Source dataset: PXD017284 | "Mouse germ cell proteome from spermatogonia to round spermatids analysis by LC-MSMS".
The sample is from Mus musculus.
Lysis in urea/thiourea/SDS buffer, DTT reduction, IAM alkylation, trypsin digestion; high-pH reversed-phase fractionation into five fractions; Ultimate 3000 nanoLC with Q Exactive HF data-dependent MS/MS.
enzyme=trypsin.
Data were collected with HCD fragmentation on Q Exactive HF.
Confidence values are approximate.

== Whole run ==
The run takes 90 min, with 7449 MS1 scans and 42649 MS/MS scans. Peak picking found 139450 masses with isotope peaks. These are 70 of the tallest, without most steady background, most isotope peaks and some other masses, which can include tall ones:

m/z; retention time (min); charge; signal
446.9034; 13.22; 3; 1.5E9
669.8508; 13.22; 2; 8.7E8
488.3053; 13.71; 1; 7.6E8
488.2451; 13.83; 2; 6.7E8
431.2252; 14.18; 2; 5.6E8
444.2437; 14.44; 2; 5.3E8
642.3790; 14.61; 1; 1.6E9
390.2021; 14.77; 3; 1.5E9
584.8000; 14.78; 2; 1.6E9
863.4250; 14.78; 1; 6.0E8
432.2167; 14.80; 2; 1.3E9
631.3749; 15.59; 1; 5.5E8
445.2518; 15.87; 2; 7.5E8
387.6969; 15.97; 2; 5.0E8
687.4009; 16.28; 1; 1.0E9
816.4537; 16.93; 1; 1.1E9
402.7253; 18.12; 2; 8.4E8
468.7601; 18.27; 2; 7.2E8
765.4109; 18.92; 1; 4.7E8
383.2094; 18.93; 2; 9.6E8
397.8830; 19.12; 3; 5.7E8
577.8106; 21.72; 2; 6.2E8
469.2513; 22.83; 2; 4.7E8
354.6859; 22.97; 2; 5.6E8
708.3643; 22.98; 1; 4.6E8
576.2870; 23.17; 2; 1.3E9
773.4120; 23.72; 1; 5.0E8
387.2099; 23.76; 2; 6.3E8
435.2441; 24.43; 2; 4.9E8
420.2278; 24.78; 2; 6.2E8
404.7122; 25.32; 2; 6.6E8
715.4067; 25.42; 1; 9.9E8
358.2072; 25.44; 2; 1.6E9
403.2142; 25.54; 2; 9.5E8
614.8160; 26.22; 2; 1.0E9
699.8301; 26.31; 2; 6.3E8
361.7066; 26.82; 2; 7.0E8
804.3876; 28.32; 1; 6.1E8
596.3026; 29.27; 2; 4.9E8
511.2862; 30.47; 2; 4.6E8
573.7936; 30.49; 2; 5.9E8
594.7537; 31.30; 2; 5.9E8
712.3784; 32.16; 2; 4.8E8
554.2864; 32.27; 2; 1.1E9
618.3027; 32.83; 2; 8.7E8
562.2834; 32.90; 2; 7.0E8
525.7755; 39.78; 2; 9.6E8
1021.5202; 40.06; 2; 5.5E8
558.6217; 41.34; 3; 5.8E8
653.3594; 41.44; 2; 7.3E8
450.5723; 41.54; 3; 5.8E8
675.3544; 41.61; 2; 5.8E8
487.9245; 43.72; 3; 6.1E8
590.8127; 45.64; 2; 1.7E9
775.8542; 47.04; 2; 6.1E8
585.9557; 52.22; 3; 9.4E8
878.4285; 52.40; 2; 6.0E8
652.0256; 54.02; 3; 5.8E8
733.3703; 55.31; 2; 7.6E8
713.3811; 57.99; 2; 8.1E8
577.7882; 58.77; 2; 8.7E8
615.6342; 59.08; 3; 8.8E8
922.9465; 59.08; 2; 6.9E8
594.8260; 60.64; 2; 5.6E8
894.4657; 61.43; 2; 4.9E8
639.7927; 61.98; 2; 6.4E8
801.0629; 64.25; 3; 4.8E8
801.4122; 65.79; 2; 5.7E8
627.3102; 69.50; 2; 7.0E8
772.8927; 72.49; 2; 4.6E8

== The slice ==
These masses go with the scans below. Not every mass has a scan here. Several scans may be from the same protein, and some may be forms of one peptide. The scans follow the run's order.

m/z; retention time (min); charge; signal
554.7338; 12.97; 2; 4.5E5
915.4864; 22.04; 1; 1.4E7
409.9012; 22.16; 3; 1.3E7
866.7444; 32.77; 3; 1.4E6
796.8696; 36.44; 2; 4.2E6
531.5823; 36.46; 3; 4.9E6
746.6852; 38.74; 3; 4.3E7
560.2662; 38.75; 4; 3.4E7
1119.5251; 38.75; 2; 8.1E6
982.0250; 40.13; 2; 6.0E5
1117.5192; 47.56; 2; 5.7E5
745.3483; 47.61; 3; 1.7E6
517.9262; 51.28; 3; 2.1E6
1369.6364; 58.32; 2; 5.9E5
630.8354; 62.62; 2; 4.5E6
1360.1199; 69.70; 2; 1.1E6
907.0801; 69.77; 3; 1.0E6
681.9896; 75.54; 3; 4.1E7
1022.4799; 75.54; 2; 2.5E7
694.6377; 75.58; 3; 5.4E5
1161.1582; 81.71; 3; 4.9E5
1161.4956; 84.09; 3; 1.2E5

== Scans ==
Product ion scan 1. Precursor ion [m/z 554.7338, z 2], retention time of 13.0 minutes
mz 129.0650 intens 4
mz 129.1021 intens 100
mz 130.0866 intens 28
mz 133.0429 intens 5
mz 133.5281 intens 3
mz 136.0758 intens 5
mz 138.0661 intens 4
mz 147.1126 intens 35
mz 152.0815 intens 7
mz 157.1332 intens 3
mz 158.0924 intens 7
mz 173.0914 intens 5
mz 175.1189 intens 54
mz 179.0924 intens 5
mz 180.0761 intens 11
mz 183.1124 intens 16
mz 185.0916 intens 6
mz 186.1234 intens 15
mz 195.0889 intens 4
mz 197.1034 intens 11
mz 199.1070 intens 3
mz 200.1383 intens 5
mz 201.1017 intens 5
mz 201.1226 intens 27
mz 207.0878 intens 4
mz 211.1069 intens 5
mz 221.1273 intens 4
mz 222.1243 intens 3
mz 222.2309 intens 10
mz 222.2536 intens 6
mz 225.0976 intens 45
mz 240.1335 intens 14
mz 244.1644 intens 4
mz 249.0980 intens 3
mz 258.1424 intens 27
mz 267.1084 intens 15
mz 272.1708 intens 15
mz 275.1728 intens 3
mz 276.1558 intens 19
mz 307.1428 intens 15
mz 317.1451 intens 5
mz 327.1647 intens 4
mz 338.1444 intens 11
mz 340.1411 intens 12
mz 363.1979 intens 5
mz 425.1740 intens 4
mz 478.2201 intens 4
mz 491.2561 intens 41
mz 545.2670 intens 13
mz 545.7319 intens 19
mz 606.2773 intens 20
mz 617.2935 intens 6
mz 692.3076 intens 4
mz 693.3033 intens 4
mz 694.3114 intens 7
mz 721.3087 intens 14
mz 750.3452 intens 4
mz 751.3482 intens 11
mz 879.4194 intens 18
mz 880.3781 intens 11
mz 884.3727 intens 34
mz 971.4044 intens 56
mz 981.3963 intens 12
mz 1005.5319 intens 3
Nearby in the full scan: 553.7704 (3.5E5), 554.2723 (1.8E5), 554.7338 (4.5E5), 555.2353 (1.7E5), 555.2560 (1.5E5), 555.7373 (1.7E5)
Ions assigned:
175.1189,y1
363.1979,y3
491.2561,y5
606.2773,y6
721.3087,y7
884.3727,y8
971.4044,y9
225.0976,b2
158.0924,y1-NH3
207.0878,b2-H2O
197.1034,a2
545.7319,precursor-H2O^2
317.1451,int. GAST
136.0758,Imm-Y
ID: HSYDDGASTR
Match confidence: confident, 99%

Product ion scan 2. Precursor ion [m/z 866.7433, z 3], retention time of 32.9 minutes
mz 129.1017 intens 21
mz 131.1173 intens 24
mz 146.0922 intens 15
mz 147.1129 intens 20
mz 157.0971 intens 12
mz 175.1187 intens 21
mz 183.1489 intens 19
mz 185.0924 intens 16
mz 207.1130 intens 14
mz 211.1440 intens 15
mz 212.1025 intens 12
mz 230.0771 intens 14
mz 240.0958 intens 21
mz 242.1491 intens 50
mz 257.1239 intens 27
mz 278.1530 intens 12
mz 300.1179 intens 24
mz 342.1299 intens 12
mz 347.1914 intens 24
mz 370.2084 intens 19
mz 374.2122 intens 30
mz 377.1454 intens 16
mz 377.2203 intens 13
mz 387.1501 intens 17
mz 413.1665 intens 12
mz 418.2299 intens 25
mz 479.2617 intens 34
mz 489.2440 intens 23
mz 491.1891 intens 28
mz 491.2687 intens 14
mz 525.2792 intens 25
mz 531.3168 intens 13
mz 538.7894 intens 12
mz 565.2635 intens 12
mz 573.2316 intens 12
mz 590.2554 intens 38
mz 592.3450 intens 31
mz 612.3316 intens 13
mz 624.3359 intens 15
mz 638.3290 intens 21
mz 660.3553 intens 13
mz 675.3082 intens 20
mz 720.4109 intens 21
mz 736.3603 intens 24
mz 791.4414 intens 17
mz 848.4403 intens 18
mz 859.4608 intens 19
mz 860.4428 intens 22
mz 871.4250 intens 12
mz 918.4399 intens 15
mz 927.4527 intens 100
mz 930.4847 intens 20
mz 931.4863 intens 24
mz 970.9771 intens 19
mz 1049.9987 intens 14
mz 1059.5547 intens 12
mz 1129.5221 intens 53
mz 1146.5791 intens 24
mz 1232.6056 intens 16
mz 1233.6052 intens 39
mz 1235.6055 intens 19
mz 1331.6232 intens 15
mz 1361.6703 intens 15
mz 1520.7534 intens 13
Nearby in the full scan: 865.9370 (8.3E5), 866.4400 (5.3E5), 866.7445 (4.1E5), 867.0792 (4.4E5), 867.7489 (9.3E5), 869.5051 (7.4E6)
Ions assigned:
175.1187,y1
374.2122,y3
489.2440,y4
675.3082,y6
918.4399,y8
1129.5221,y10
565.2635,y10^2
1331.6232,y12
927.4527,y17^2
970.9771,y18^2
1049.9987,y20^2
211.1440,b2
387.1501,y7-NH3^2
183.1489,a2
300.1179,int. PSD
624.3359,int. PPLSQT
ID: LPSDSSASPPLSQTTPNKDADDQAR
Match confidence: fairly confident, 90%
Probable second peptide in the scan: LQQQSSQAAQELAAEK, charge 2, m/z 865.43; its peaks: y1 147.1129, b2 242.1491, y3 347.1914, b3 370.2084, y4 418.2299, y5 531.3168, y6 660.3553, b8 871.4250, y9 930.4847, y12 1232.6056

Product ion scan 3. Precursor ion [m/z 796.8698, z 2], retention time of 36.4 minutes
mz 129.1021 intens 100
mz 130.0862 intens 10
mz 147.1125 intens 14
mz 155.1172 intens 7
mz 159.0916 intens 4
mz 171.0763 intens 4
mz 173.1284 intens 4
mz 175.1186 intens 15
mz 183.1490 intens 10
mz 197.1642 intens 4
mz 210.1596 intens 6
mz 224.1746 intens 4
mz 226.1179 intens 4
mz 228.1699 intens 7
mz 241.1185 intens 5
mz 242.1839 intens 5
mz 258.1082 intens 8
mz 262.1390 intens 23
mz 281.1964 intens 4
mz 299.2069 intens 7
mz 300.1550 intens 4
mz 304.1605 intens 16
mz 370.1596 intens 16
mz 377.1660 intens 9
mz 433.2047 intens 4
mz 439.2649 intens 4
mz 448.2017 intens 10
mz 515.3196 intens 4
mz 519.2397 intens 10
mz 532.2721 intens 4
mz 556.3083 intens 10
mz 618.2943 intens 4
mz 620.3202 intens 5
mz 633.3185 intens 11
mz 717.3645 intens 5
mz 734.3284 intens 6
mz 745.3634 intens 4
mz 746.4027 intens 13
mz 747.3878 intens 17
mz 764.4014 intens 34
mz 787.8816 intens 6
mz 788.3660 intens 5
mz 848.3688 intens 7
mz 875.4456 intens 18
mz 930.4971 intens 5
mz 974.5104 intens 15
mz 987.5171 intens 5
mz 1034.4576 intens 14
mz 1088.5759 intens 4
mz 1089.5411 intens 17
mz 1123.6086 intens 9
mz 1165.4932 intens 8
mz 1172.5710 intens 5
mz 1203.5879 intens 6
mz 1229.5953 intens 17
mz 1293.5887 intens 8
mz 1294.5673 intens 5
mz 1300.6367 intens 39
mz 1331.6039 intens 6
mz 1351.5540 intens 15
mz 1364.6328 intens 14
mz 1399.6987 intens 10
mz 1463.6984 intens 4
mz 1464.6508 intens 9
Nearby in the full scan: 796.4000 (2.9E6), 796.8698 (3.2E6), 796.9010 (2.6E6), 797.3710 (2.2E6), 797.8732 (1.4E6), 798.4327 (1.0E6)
Ions assigned:
147.1125,y1
262.1390,y2
377.1660,y3
448.2017,y4
519.2397,y5
734.3284,y7
848.3688,y8
1034.4576,y9
1165.4932,y10
1351.5540,y12
1464.6508,y13
242.1839,b2
299.2069,b3
745.3634,b6
1331.6039,b12
129.1021,y1-H2O
130.0862,y1-NH3
224.1746,b2-H2O
281.1964,b3-H2O
788.3660,precursor-NH3^2
258.1082,int. AAD
300.1550,int. LGE
159.0916,Imm-W
ID: KLGEMWNNTAADDK
Match confidence: confident, 99%
Probable second peptide in the scan: KVAGM[Oxidation]DVELTVEER, charge 2, m/z 796.40; its peaks: y1 175.1186, b2 228.1699, y2 304.1605, y3 433.2047, y4 532.2721, b6 618.2943, y5 633.3185, y6 746.4027, y7 875.4456, y8 974.5104, y9 1089.5411, y11 1293.5887, y12 1364.6328, y13 1463.6984

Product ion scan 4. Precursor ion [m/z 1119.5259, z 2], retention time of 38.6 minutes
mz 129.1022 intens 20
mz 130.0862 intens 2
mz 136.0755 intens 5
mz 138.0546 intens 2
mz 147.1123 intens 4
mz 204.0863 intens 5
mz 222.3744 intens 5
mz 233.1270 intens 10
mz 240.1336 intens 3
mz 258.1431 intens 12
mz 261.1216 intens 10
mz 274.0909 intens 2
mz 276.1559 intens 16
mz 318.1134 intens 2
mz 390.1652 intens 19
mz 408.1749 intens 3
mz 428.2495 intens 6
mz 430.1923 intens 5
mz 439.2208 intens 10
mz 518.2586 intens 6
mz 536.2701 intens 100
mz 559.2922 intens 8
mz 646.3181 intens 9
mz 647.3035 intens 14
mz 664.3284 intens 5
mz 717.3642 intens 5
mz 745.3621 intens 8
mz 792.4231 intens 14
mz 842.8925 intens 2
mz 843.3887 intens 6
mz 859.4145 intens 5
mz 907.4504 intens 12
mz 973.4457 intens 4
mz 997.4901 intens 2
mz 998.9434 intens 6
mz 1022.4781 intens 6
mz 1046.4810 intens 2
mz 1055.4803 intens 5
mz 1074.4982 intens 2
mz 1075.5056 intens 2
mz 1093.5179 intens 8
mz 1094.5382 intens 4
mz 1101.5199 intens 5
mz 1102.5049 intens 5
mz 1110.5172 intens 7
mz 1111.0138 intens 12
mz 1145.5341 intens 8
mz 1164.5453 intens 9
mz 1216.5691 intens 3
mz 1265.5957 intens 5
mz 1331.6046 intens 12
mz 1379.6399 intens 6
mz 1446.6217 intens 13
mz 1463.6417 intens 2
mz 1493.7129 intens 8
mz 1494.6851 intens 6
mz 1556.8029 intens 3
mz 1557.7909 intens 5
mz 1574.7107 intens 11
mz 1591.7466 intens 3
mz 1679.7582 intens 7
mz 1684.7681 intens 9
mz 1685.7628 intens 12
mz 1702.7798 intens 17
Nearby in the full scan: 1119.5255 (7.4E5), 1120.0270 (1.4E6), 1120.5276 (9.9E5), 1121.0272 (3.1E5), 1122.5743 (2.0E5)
Against scan 3, this peptide measures about 645.31 Da heavier. Recurring here: scan 3's b6, b12 and y1. Shifted by that mass: scan 3's y2 to 907.4504 (y7 here), y3 to 1022.4781 (y8 here), y4 to 1093.5179 (y9 here), y5 to 1164.5453 (y10 here), y7 to 1379.6399 (y12 here).
Ions assigned:
147.1123,y1
276.1559,y2
439.2208,y3
536.2701,y4
664.3284,y5
792.4231,y6
907.4504,y7
1022.4781,y8
1093.5179,y9
1164.5453,y10
1265.5957,y11
1379.6399,y12
1493.7129,y13
1679.7582,y14
998.9434,y17^2
1055.4803,y18^2
428.2495,b4
559.2922,b5
745.3621,b6
859.4145,b7
973.4457,b8
1074.4982,b9
1145.5341,b10
1216.5691,b11
1331.6046,b12
1446.6217,b13
1574.7107,b14
1702.7798,b15
1046.4810,b18^2
129.1022,y1-H2O
130.0862,y1-NH3
258.1431,y2-H2O
518.2586,y4-H2O
646.3181,y5-H2O
647.3035,y5-NH3
1075.5056,y9-H2O
1684.7681,b15-H2O
1685.7628,b15-NH3
842.8925,b15-H2O^2
843.3887,b15-NH3^2
1110.5172,precursor-H2O^2
1111.0138,precursor-NH3^2
233.1270,int. PY-CO
261.1216,int. PY
318.1134,int. GEM
390.1652,int. PYE
430.1923,int. ADDK
136.0755,Imm-Y
ID: KLGEMWNNTAADDKQPYEK
Match confidence: confident, 99%

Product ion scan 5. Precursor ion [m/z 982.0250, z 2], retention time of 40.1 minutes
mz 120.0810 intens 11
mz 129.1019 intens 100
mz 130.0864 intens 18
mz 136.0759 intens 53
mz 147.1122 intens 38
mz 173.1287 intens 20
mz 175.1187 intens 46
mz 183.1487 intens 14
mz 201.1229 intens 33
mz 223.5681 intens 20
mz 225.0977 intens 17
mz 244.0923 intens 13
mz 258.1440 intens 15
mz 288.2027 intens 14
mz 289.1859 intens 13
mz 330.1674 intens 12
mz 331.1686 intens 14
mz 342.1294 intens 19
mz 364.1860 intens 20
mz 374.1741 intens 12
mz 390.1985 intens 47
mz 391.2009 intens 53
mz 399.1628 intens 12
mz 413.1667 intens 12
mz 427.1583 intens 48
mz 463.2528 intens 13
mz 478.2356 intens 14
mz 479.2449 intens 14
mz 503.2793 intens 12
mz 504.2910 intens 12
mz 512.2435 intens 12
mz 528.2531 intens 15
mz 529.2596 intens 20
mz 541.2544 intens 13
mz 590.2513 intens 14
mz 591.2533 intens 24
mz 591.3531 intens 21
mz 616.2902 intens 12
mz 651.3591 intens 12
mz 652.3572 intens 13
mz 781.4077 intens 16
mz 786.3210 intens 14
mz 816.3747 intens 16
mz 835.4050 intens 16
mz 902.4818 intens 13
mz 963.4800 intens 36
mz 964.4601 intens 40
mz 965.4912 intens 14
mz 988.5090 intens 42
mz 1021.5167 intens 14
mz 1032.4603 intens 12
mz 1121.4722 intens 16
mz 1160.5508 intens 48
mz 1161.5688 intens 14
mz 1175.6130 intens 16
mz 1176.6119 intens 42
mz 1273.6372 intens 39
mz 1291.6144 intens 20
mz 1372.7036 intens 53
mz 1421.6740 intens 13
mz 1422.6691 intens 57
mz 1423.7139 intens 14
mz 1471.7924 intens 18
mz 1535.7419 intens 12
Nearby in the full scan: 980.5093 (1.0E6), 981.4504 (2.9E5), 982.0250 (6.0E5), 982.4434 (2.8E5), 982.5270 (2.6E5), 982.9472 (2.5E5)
Ions assigned:
147.1122,y1
289.1859,y3
988.5090,y9
1160.5508,y11
1273.6372,y12
1372.7036,y13
1471.7924,y14
591.3531,b5
652.3572,b12^2
781.4077,b14^2
129.1019,y1-H2O
130.0864,y1-NH3
201.1229,y2-NH3
364.1860,int. VTY
463.2528,int. VTYV
136.0759,Imm-Y
ID: KVTYVVIGDGRDEEIAAK
Match confidence: confident, 99%

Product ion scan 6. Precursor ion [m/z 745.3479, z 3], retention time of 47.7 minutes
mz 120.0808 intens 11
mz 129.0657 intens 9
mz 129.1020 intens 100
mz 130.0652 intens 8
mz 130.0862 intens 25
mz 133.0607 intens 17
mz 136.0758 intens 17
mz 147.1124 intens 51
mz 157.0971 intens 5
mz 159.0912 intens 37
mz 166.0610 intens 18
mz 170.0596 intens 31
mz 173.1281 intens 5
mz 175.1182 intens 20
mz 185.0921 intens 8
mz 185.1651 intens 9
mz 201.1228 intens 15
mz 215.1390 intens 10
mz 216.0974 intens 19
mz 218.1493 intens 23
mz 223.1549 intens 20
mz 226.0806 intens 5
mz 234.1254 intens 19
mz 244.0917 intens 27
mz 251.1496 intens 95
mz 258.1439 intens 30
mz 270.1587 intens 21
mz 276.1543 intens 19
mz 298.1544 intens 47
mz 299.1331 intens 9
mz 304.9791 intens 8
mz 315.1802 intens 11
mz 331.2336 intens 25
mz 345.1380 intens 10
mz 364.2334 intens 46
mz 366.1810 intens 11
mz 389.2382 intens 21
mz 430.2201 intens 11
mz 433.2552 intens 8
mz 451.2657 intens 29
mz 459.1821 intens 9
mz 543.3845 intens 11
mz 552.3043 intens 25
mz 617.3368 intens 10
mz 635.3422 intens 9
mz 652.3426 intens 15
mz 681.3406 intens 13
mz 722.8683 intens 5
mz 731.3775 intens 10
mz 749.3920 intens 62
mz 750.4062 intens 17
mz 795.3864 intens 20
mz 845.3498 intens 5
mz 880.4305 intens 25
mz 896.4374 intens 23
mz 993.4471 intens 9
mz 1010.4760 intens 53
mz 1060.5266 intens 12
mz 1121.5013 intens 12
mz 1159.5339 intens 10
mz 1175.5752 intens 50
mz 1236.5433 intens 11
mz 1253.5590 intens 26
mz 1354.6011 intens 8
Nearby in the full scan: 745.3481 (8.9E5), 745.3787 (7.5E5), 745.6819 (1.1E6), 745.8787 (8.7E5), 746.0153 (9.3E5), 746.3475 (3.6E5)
Ions assigned:
147.1124,y1
276.1543,y2
389.2382,y3
552.3043,y4
681.3406,y5
795.3864,y6
896.4374,y7
1010.4760,y8
1253.5590,y10
1354.6011,y11
251.1496,b2
364.2334,b3
451.2657,b4
749.3920,b7
880.4305,b8
129.1020,y1-H2O
130.0862,y1-NH3
258.1439,y2-H2O
993.4471,y8-NH3
1121.5013,y9-NH3
1236.5433,y10-NH3
433.2552,b4-H2O
617.3368,b6-H2O
731.3775,b7-H2O
223.1549,a2
157.0971,int. SP-CO
173.1281,int. IS-CO
185.0921,int. SP
201.1228,int. IS
216.0974,int. NT
244.0917,int. N[Deamidated]Q
299.1331,int. PSN
345.1380,int. TN[Deamidated]Q
459.1821,int. TN[Deamidated]QN
136.0758,Imm-Y
ID: LHISPSNMTN[Deamidated]QNTNEYLEK
Match confidence: fairly confident, 95%

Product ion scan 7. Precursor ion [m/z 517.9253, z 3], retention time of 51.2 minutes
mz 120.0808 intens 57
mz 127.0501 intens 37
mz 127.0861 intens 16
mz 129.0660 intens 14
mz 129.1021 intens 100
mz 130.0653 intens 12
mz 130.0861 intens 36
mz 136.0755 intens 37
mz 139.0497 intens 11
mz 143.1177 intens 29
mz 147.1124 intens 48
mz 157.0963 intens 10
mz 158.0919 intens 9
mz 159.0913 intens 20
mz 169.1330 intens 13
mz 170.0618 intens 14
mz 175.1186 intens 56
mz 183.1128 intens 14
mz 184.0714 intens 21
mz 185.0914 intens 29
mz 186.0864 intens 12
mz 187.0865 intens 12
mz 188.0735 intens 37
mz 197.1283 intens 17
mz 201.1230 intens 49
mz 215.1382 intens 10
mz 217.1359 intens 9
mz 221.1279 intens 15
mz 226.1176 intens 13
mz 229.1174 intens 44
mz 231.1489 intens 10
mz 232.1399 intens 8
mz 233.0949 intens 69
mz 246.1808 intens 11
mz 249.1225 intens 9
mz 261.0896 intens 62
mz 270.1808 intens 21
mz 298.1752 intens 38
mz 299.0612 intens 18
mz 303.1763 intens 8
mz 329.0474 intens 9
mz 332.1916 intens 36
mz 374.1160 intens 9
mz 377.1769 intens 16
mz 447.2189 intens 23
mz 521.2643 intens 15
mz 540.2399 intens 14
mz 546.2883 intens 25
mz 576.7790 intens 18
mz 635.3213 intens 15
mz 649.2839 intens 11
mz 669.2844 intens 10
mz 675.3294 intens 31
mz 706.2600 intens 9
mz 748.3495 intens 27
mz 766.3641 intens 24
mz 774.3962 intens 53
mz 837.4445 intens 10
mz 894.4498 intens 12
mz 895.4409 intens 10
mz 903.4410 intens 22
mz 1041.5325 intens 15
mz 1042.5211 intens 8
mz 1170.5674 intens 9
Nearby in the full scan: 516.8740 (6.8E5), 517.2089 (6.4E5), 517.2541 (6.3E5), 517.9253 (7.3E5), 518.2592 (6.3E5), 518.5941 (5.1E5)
Ions assigned:
175.1186,y1
232.1399,y2
1041.5325,y8
521.2643,y8^2
158.0919,y1-NH3
675.3294,y11-NH3^2
159.0913,Imm-W
ID: KGHSTRWWSHGGR
Match confidence: doubtful, 30%

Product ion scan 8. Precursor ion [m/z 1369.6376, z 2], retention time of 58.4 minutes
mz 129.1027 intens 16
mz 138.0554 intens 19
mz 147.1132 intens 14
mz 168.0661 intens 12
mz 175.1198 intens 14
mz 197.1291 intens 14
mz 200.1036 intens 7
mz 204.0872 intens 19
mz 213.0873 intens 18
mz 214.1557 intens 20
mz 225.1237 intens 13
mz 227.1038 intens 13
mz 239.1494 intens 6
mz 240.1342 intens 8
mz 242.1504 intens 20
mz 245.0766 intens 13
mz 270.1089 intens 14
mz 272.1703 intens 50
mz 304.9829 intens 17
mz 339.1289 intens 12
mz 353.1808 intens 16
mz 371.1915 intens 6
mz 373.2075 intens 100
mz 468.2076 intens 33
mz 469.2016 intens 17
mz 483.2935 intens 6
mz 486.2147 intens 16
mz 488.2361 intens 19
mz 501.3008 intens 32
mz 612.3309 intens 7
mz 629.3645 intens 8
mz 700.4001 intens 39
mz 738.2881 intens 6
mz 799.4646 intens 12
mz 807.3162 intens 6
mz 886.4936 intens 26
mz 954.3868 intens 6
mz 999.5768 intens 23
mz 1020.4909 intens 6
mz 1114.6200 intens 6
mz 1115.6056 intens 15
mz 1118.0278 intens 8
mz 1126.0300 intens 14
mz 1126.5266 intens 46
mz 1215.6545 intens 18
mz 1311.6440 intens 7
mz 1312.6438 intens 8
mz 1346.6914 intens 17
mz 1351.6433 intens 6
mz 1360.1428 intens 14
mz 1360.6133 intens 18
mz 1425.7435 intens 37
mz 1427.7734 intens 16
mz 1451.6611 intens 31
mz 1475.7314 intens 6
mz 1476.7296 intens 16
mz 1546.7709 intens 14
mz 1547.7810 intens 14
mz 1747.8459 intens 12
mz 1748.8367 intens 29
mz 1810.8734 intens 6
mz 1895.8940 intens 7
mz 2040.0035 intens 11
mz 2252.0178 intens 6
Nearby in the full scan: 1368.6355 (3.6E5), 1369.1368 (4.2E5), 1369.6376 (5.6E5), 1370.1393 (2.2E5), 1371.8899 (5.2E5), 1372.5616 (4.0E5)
Ions assigned:
147.1132,y1
373.2075,y3
501.3008,y4
629.3645,y5
700.4001,y6
799.4646,y7
886.4936,y8
999.5768,y9
1114.6200,y10
1215.6545,y11
1346.6914,y12
1475.7314,y13
1546.7709,y14
1748.8367,y16
1895.8940,y17
1020.4909,y19^2
2252.0178,y21
1126.5266,y21^2
242.1504,b2
371.1915,b3
486.2147,b4
129.1027,y1-H2O
483.2935,y4-H2O
612.3309,y5-NH3
1118.0278,y21-NH3^2
225.1237,b2-NH3
353.1808,b3-H2O
468.2076,b4-H2O
469.2016,b4-NH3
738.2881,b7-NH3
214.1557,a2
1360.1428,precursor-H2O^2
1360.6133,precursor-NH3^2
200.1036,int. AQ
213.0873,int. DP
227.1038,int. PE
245.0766,int. ED
270.1089,int. PDG
1476.7296,y13 iso1
1547.7810,y14 iso1
ID: QLEDPDGSFSN[Deamidated]AEMTDLSVAQKPEK as its M+1 isotope
Match confidence: leaning, 65%
Also possible: QLEDPDGSFSNAEMTDLSVAQKPEK as its M+2 isotope, doubtful, 20%
A deamidated peptide is hard to tell from a heavier isotope of the unmodified one.

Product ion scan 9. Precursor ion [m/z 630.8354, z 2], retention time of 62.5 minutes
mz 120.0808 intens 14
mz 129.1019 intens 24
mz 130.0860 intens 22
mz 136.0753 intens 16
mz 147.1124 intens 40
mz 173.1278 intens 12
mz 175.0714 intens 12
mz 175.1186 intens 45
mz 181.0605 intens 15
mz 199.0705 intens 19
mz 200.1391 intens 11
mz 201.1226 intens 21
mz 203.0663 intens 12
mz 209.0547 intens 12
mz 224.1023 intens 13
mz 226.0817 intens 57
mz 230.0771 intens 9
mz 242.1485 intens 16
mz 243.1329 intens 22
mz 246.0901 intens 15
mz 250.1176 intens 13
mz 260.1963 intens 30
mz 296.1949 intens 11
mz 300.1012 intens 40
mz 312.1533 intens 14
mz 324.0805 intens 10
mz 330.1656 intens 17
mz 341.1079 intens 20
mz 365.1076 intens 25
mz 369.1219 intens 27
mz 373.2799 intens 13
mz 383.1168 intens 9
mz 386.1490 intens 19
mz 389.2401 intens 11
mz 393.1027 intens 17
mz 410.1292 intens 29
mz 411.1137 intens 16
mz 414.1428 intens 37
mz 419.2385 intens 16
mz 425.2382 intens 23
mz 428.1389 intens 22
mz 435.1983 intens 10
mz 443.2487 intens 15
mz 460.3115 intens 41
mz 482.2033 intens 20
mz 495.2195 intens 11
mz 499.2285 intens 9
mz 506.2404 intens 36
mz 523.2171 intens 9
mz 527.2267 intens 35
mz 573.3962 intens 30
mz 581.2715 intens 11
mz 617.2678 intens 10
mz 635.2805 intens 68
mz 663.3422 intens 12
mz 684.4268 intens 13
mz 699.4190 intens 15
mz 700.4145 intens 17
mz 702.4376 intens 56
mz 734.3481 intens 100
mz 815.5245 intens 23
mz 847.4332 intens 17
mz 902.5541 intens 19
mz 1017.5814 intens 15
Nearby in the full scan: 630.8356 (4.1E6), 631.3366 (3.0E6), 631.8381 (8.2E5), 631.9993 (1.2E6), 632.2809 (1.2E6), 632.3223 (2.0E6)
Ions assigned:
147.1124,y1
260.1963,y2
373.2799,y3
460.3115,y4
573.3962,y5
702.4376,y6
815.5245,y7
902.5541,y8
1017.5814,y9
129.1019,y1-H2O
130.0860,y1-NH3
684.4268,y6-H2O
226.0817,b2-H2O
341.1079,b3-H2O
428.1389,b4-H2O
312.1533,int. SLE-H2O
330.1656,int. SLE
443.2487,int. SLEI
ID: ENDSLEISLIK
Match confidence: confident, 99%

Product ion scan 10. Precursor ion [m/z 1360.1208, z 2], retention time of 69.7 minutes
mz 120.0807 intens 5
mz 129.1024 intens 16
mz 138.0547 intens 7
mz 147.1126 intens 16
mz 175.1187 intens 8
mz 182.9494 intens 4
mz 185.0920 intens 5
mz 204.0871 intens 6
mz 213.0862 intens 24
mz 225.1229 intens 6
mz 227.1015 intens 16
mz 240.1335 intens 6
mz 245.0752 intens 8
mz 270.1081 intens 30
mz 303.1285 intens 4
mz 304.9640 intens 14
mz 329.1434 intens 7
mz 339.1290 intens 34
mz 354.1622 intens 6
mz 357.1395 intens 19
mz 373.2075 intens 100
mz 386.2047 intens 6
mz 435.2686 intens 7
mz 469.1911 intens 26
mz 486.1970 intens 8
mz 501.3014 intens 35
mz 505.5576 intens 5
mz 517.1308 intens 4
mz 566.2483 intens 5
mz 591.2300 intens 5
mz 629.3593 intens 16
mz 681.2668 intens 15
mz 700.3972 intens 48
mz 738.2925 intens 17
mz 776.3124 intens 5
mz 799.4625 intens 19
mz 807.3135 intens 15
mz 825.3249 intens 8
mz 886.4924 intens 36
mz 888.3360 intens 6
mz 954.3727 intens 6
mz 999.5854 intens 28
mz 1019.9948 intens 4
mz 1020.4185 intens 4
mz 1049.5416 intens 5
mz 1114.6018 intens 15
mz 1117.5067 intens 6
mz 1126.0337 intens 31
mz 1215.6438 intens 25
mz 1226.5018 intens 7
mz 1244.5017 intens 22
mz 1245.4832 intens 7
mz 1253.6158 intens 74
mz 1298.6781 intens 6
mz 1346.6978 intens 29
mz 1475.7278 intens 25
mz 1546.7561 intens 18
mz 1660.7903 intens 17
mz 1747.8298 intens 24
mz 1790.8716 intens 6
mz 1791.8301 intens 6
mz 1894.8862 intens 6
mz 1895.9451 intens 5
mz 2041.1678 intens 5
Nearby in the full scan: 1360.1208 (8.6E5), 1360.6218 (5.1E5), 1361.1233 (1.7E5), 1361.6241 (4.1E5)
Ions assigned:
147.1126,y1
373.2075,y3
501.3014,y4
629.3593,y5
700.3972,y6
799.4625,y7
886.4924,y8
999.5854,y9
1114.6018,y10
1215.6438,y11
1346.6978,y12
1475.7278,y13
1546.7561,y14
1660.7903,y15
1747.8298,y16
1894.8862,y17
1019.9948,y19^2
1126.0337,y21^2
225.1229,b2
354.1622,b3
469.1911,b4
566.2483,b5
681.2668,b6
738.2925,b7
825.3249,b8
1244.5017,b12
129.1024,y1-H2O
1117.5067,y21-NH3^2
807.3135,b8-H2O
954.3727,b9-H2O
1226.5018,b12-H2O
185.0920,int. DP-CO
213.0862,int. DP
227.1015,int. PE
245.0752,int. ED
270.1081,int. PDG
357.1395,int. PDGS
386.2047,int. SVAQ
120.0807,Imm-F
ID: [Gln->pyro-Glu]-QLEDPDGSFSNAEMTDLSVAQKPEK
Match confidence: confident, 99%

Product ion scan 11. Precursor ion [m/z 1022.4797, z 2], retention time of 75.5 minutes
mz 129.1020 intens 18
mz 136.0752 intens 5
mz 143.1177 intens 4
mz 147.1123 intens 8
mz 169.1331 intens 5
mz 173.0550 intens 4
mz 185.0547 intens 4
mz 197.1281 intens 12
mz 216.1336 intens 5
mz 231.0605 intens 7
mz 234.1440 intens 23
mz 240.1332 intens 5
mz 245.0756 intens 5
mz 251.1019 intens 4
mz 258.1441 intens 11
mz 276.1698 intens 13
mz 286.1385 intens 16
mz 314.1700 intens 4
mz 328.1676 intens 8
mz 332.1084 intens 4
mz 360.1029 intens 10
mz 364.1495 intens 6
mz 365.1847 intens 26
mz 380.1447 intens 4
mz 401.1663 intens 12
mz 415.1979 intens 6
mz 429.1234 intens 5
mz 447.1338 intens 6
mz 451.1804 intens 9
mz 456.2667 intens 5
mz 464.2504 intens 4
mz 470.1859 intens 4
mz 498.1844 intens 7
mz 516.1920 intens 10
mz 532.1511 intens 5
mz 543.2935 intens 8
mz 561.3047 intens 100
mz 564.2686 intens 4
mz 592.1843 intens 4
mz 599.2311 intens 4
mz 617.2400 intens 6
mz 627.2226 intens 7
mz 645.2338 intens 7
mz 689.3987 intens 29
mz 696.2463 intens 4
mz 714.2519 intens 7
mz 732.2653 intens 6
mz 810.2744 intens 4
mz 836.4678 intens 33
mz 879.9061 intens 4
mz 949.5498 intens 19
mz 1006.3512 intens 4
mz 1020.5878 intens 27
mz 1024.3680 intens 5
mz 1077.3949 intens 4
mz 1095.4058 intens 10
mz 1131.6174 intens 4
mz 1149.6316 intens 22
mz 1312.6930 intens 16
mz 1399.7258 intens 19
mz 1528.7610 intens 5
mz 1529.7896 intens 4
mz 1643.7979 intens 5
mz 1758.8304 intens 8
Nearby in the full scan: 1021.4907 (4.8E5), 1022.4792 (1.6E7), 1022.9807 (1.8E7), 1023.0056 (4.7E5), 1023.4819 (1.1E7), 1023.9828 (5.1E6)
Ions assigned:
147.1123,y1
234.1440,y2
365.1847,y3
464.2504,y4
561.3047,y5
689.3987,y6
836.4678,y7
949.5498,y8
1020.5878,y9
1149.6316,y10
1312.6930,y11
1399.7258,y12
1528.7610,y13
1643.7979,y14
1758.8304,y15
879.9061,y15^2
173.0550,b2
286.1385,b3
401.1663,b4
516.1920,b5
645.2338,b6
732.2653,b7
1024.3680,b9
1095.4058,b10
129.1020,y1-H2O
216.1336,y2-H2O
543.2935,y5-H2O
1131.6174,y10-H2O
498.1844,b5-H2O
627.2226,b6-H2O
714.2519,b7-H2O
1006.3512,b9-H2O
1077.3949,b10-H2O
258.1441,a3
617.2400,a6
169.1331,int. PV-CO
197.1281,int. PV
231.0605,int. DD
245.0756,int. DE
251.1019,int. SY
276.1698,int. FK
314.1700,int. EAI
328.1676,int. PVM
332.1084,int. DES
360.1029,int. DDE
364.1495,int. YEA
380.1447,int. ESY
415.1979,int. PVMS
447.1338,int. DDES
451.1804,int. SYEA
136.0752,Imm-Y
ID: DGIDDESYEAIFKPVMSK
Match confidence: confident, 99%

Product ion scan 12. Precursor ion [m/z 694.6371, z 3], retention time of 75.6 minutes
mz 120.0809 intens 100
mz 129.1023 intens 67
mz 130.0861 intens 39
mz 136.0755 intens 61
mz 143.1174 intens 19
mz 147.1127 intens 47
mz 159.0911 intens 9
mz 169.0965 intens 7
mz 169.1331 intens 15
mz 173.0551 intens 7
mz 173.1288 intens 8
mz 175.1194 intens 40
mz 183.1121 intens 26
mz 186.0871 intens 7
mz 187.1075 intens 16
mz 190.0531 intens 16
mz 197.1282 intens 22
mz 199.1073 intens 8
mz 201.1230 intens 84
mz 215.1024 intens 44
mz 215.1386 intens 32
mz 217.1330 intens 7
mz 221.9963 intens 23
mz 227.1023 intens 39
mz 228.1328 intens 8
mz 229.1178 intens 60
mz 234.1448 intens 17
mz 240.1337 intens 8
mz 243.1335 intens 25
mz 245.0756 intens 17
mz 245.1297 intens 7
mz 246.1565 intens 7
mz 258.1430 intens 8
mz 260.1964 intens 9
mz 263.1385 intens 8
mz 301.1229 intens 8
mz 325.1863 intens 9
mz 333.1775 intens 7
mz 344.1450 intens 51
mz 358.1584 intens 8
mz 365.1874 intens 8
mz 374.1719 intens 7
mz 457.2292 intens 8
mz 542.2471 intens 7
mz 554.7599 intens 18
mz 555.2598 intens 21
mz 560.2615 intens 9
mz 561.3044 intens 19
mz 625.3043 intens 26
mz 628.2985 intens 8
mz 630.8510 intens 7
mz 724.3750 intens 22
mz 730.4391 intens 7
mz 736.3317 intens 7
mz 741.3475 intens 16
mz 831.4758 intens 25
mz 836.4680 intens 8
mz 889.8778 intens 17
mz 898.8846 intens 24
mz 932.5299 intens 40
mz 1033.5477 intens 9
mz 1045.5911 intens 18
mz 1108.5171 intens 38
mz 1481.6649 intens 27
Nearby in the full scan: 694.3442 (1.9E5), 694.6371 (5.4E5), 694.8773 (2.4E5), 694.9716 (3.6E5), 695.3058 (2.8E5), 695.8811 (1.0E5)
Ions assigned:
147.1127,y1
234.1448,y2
365.1874,y3
561.3044,y5
836.4680,y7
898.8846,y15^2
173.0551,b2
129.1023,y1-H2O
130.0861,y1-NH3
932.5299,y8-NH3
889.8778,y15-H2O^2
258.1430,a3
344.1450,int. IDD
120.0809,Imm-F
136.0755,Imm-Y
ID: DGIDDESYEAIFKPVMSK, carrying a calcium ion in place of two protons (+37.947 Da) at an undetermined site
Match confidence: tentative, 40%

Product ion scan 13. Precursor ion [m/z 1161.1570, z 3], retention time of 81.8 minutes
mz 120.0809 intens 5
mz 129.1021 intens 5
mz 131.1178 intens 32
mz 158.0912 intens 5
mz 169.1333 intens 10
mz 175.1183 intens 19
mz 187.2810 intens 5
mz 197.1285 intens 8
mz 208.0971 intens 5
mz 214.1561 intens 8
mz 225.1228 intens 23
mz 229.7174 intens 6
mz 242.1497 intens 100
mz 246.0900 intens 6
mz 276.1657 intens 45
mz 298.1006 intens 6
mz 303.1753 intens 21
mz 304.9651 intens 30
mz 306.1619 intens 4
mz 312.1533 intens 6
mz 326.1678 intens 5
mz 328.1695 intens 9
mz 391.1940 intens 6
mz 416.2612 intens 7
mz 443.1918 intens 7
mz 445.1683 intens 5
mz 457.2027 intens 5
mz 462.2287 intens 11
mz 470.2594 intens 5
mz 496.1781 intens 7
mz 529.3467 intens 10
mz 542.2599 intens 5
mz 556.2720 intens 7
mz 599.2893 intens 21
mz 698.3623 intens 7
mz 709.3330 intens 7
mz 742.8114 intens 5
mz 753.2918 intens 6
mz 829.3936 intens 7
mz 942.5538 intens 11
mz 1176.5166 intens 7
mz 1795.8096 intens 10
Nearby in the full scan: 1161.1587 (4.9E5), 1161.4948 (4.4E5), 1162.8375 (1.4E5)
Ions assigned:
175.1183,y1
276.1657,y2
391.1940,y3
462.2287,y4
599.2893,y5
698.3623,y6
829.3936,y7
1176.5166,y10
242.1497,b2
470.2594,b4
158.0912,y1-NH3
225.1228,b2-NH3
214.1561,a2
169.1333,int. PV-CO
197.1285,int. PV
312.1533,int. DPV
326.1678,int. IDP
ID: LQIDPVM[Oxidation]VETMEMSQDYYDMESMVHADTR as its M+1 isotope
Match confidence: doubtful, 35%
Also possible: LQIDPVMVETMEM[Oxidation]SQDYYDMESMVHADTR as its M+1 isotope, doubtful, 25%; LQIDPVMVETM[Oxidation]EMSQDYYDMESMVHADTR as its M+1 isotope, doubtful, 25%; LQIDPVM[Oxidation]VETMEMSQ[Deamidated]DYYDMESMVHADTR, doubtful, 5%

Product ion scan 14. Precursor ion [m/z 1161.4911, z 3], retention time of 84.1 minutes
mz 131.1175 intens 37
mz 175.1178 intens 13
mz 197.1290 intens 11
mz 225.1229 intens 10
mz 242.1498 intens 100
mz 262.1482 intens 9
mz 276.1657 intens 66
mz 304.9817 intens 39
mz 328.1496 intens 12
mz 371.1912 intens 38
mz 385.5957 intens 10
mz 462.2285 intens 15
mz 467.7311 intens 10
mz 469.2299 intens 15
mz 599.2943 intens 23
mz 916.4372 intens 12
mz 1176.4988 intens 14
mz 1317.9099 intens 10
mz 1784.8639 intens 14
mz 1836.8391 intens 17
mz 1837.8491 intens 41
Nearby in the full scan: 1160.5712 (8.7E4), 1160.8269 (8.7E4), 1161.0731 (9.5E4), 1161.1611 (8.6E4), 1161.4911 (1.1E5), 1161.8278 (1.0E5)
Ions assigned:
175.1178,y1
276.1657,y2
462.2285,y4
599.2943,y5
916.4372,y8
1176.4988,y10
242.1498,b2
225.1229,b2-NH3
197.1290,int. PV
ID: LQIDPVM[Oxidation]VETMEMSQDYYDMESMVHADTR as its M+2 isotope
Match confidence: doubtful, 30%
Also possible: LQIDPVMVETMEM[Oxidation]SQDYYDMESMVHADTR as its M+2 isotope, doubtful, 25%; LQIDPVMVETM[Oxidation]EMSQDYYDMESMVHADTR as its M+2 isotope, doubtful, 25%; LQIDPVM[Oxidation]VETMEMSQ[Deamidated]DYYDMESMVHADTR as its M+1 isotope, doubtful, 10%

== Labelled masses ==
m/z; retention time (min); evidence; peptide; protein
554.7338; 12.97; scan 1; HSYDDGASTR; Zc3h14
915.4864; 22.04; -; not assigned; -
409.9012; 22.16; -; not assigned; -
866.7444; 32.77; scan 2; LPSDSSASPPLSQTTPNKDADDQAR; Eya3
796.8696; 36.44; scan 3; KLGEMWNNTAADDK; Hmgb1
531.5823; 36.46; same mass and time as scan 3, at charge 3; KLGEMWNNTAADDK; Hmgb1
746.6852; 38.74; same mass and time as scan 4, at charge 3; KLGEMWNNTAADDKQPYEK; Hmgb1
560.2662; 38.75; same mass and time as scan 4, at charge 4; KLGEMWNNTAADDKQPYEK; Hmgb1
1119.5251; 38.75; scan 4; KLGEMWNNTAADDKQPYEK; Hmgb1
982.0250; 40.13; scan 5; KVTYVVIGDGRDEEIAAK; Eya3
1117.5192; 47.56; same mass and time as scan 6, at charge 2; LHISPSNMTN[Deamidated]QNTNEYLEK; Hdac1
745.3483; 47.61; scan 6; LHISPSNMTN[Deamidated]QNTNEYLEK; Hdac1
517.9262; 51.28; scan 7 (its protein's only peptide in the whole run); KGHSTRWWSHGGR (only a guess); Itgal, if the peptide is right (rests on one peptide)
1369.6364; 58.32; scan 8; QLEDPDGSFSN[Deamidated]AEMTDLSVAQKPEK as its M+1 isotope (uncertain); Zc3h14
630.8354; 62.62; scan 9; ENDSLEISLIK; Nudcd1
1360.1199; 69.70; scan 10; [Gln->pyro-Glu]-QLEDPDGSFSNAEMTDLSVAQKPEK; Zc3h14
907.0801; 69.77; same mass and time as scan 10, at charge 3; [Gln->pyro-Glu]-QLEDPDGSFSNAEMTDLSVAQKPEK; Zc3h14
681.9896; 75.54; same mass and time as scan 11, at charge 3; DGIDDESYEAIFKPVMSK; Hdac1
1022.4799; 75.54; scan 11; DGIDDESYEAIFKPVMSK; Hdac1
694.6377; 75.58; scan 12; DGIDDESYEAIFKPVMSK with a calcium ion in place of two protons (+37.947 Da); the site is not settled (only a guess); Hdac1, if the peptide is right
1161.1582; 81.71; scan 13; LQIDPVM[Oxidation]VETMEMSQDYYDMESMVHADTR as its M+1 isotope (modification uncertain); Zc3h14
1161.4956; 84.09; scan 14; LQIDPVM[Oxidation]VETMEMSQDYYDMESMVHADTR as its M+2 isotope (modification uncertain); Zc3h14

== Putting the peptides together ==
- Scans 1, 8, 10, 13 and 14: 3 peptides of Zinc finger CCCH domain-containing protein 14 (Zc3h14, Q8BJ05). These scans cover residues 145-154, 437-465 and 572-596 of its 735 residues.
- Scans 2 and 5: 2 peptides of Protein phosphatase EYA3 (Eya3, P97480). These scans cover residues 192-216 and 466-483 of its 510 residues.
- Scans 3 and 4: 2 peptides of High mobility group protein B1 (Hmgb1, P63158). These scans cover residues 128-146 of its 215 residues.
- Scans 6 and 11: 2 peptides of Histone deacetylase 1 (Hdac1, O09106). These scans cover residues 230-247 and 343-361 of its 482 residues. Scan 12 may belong here too.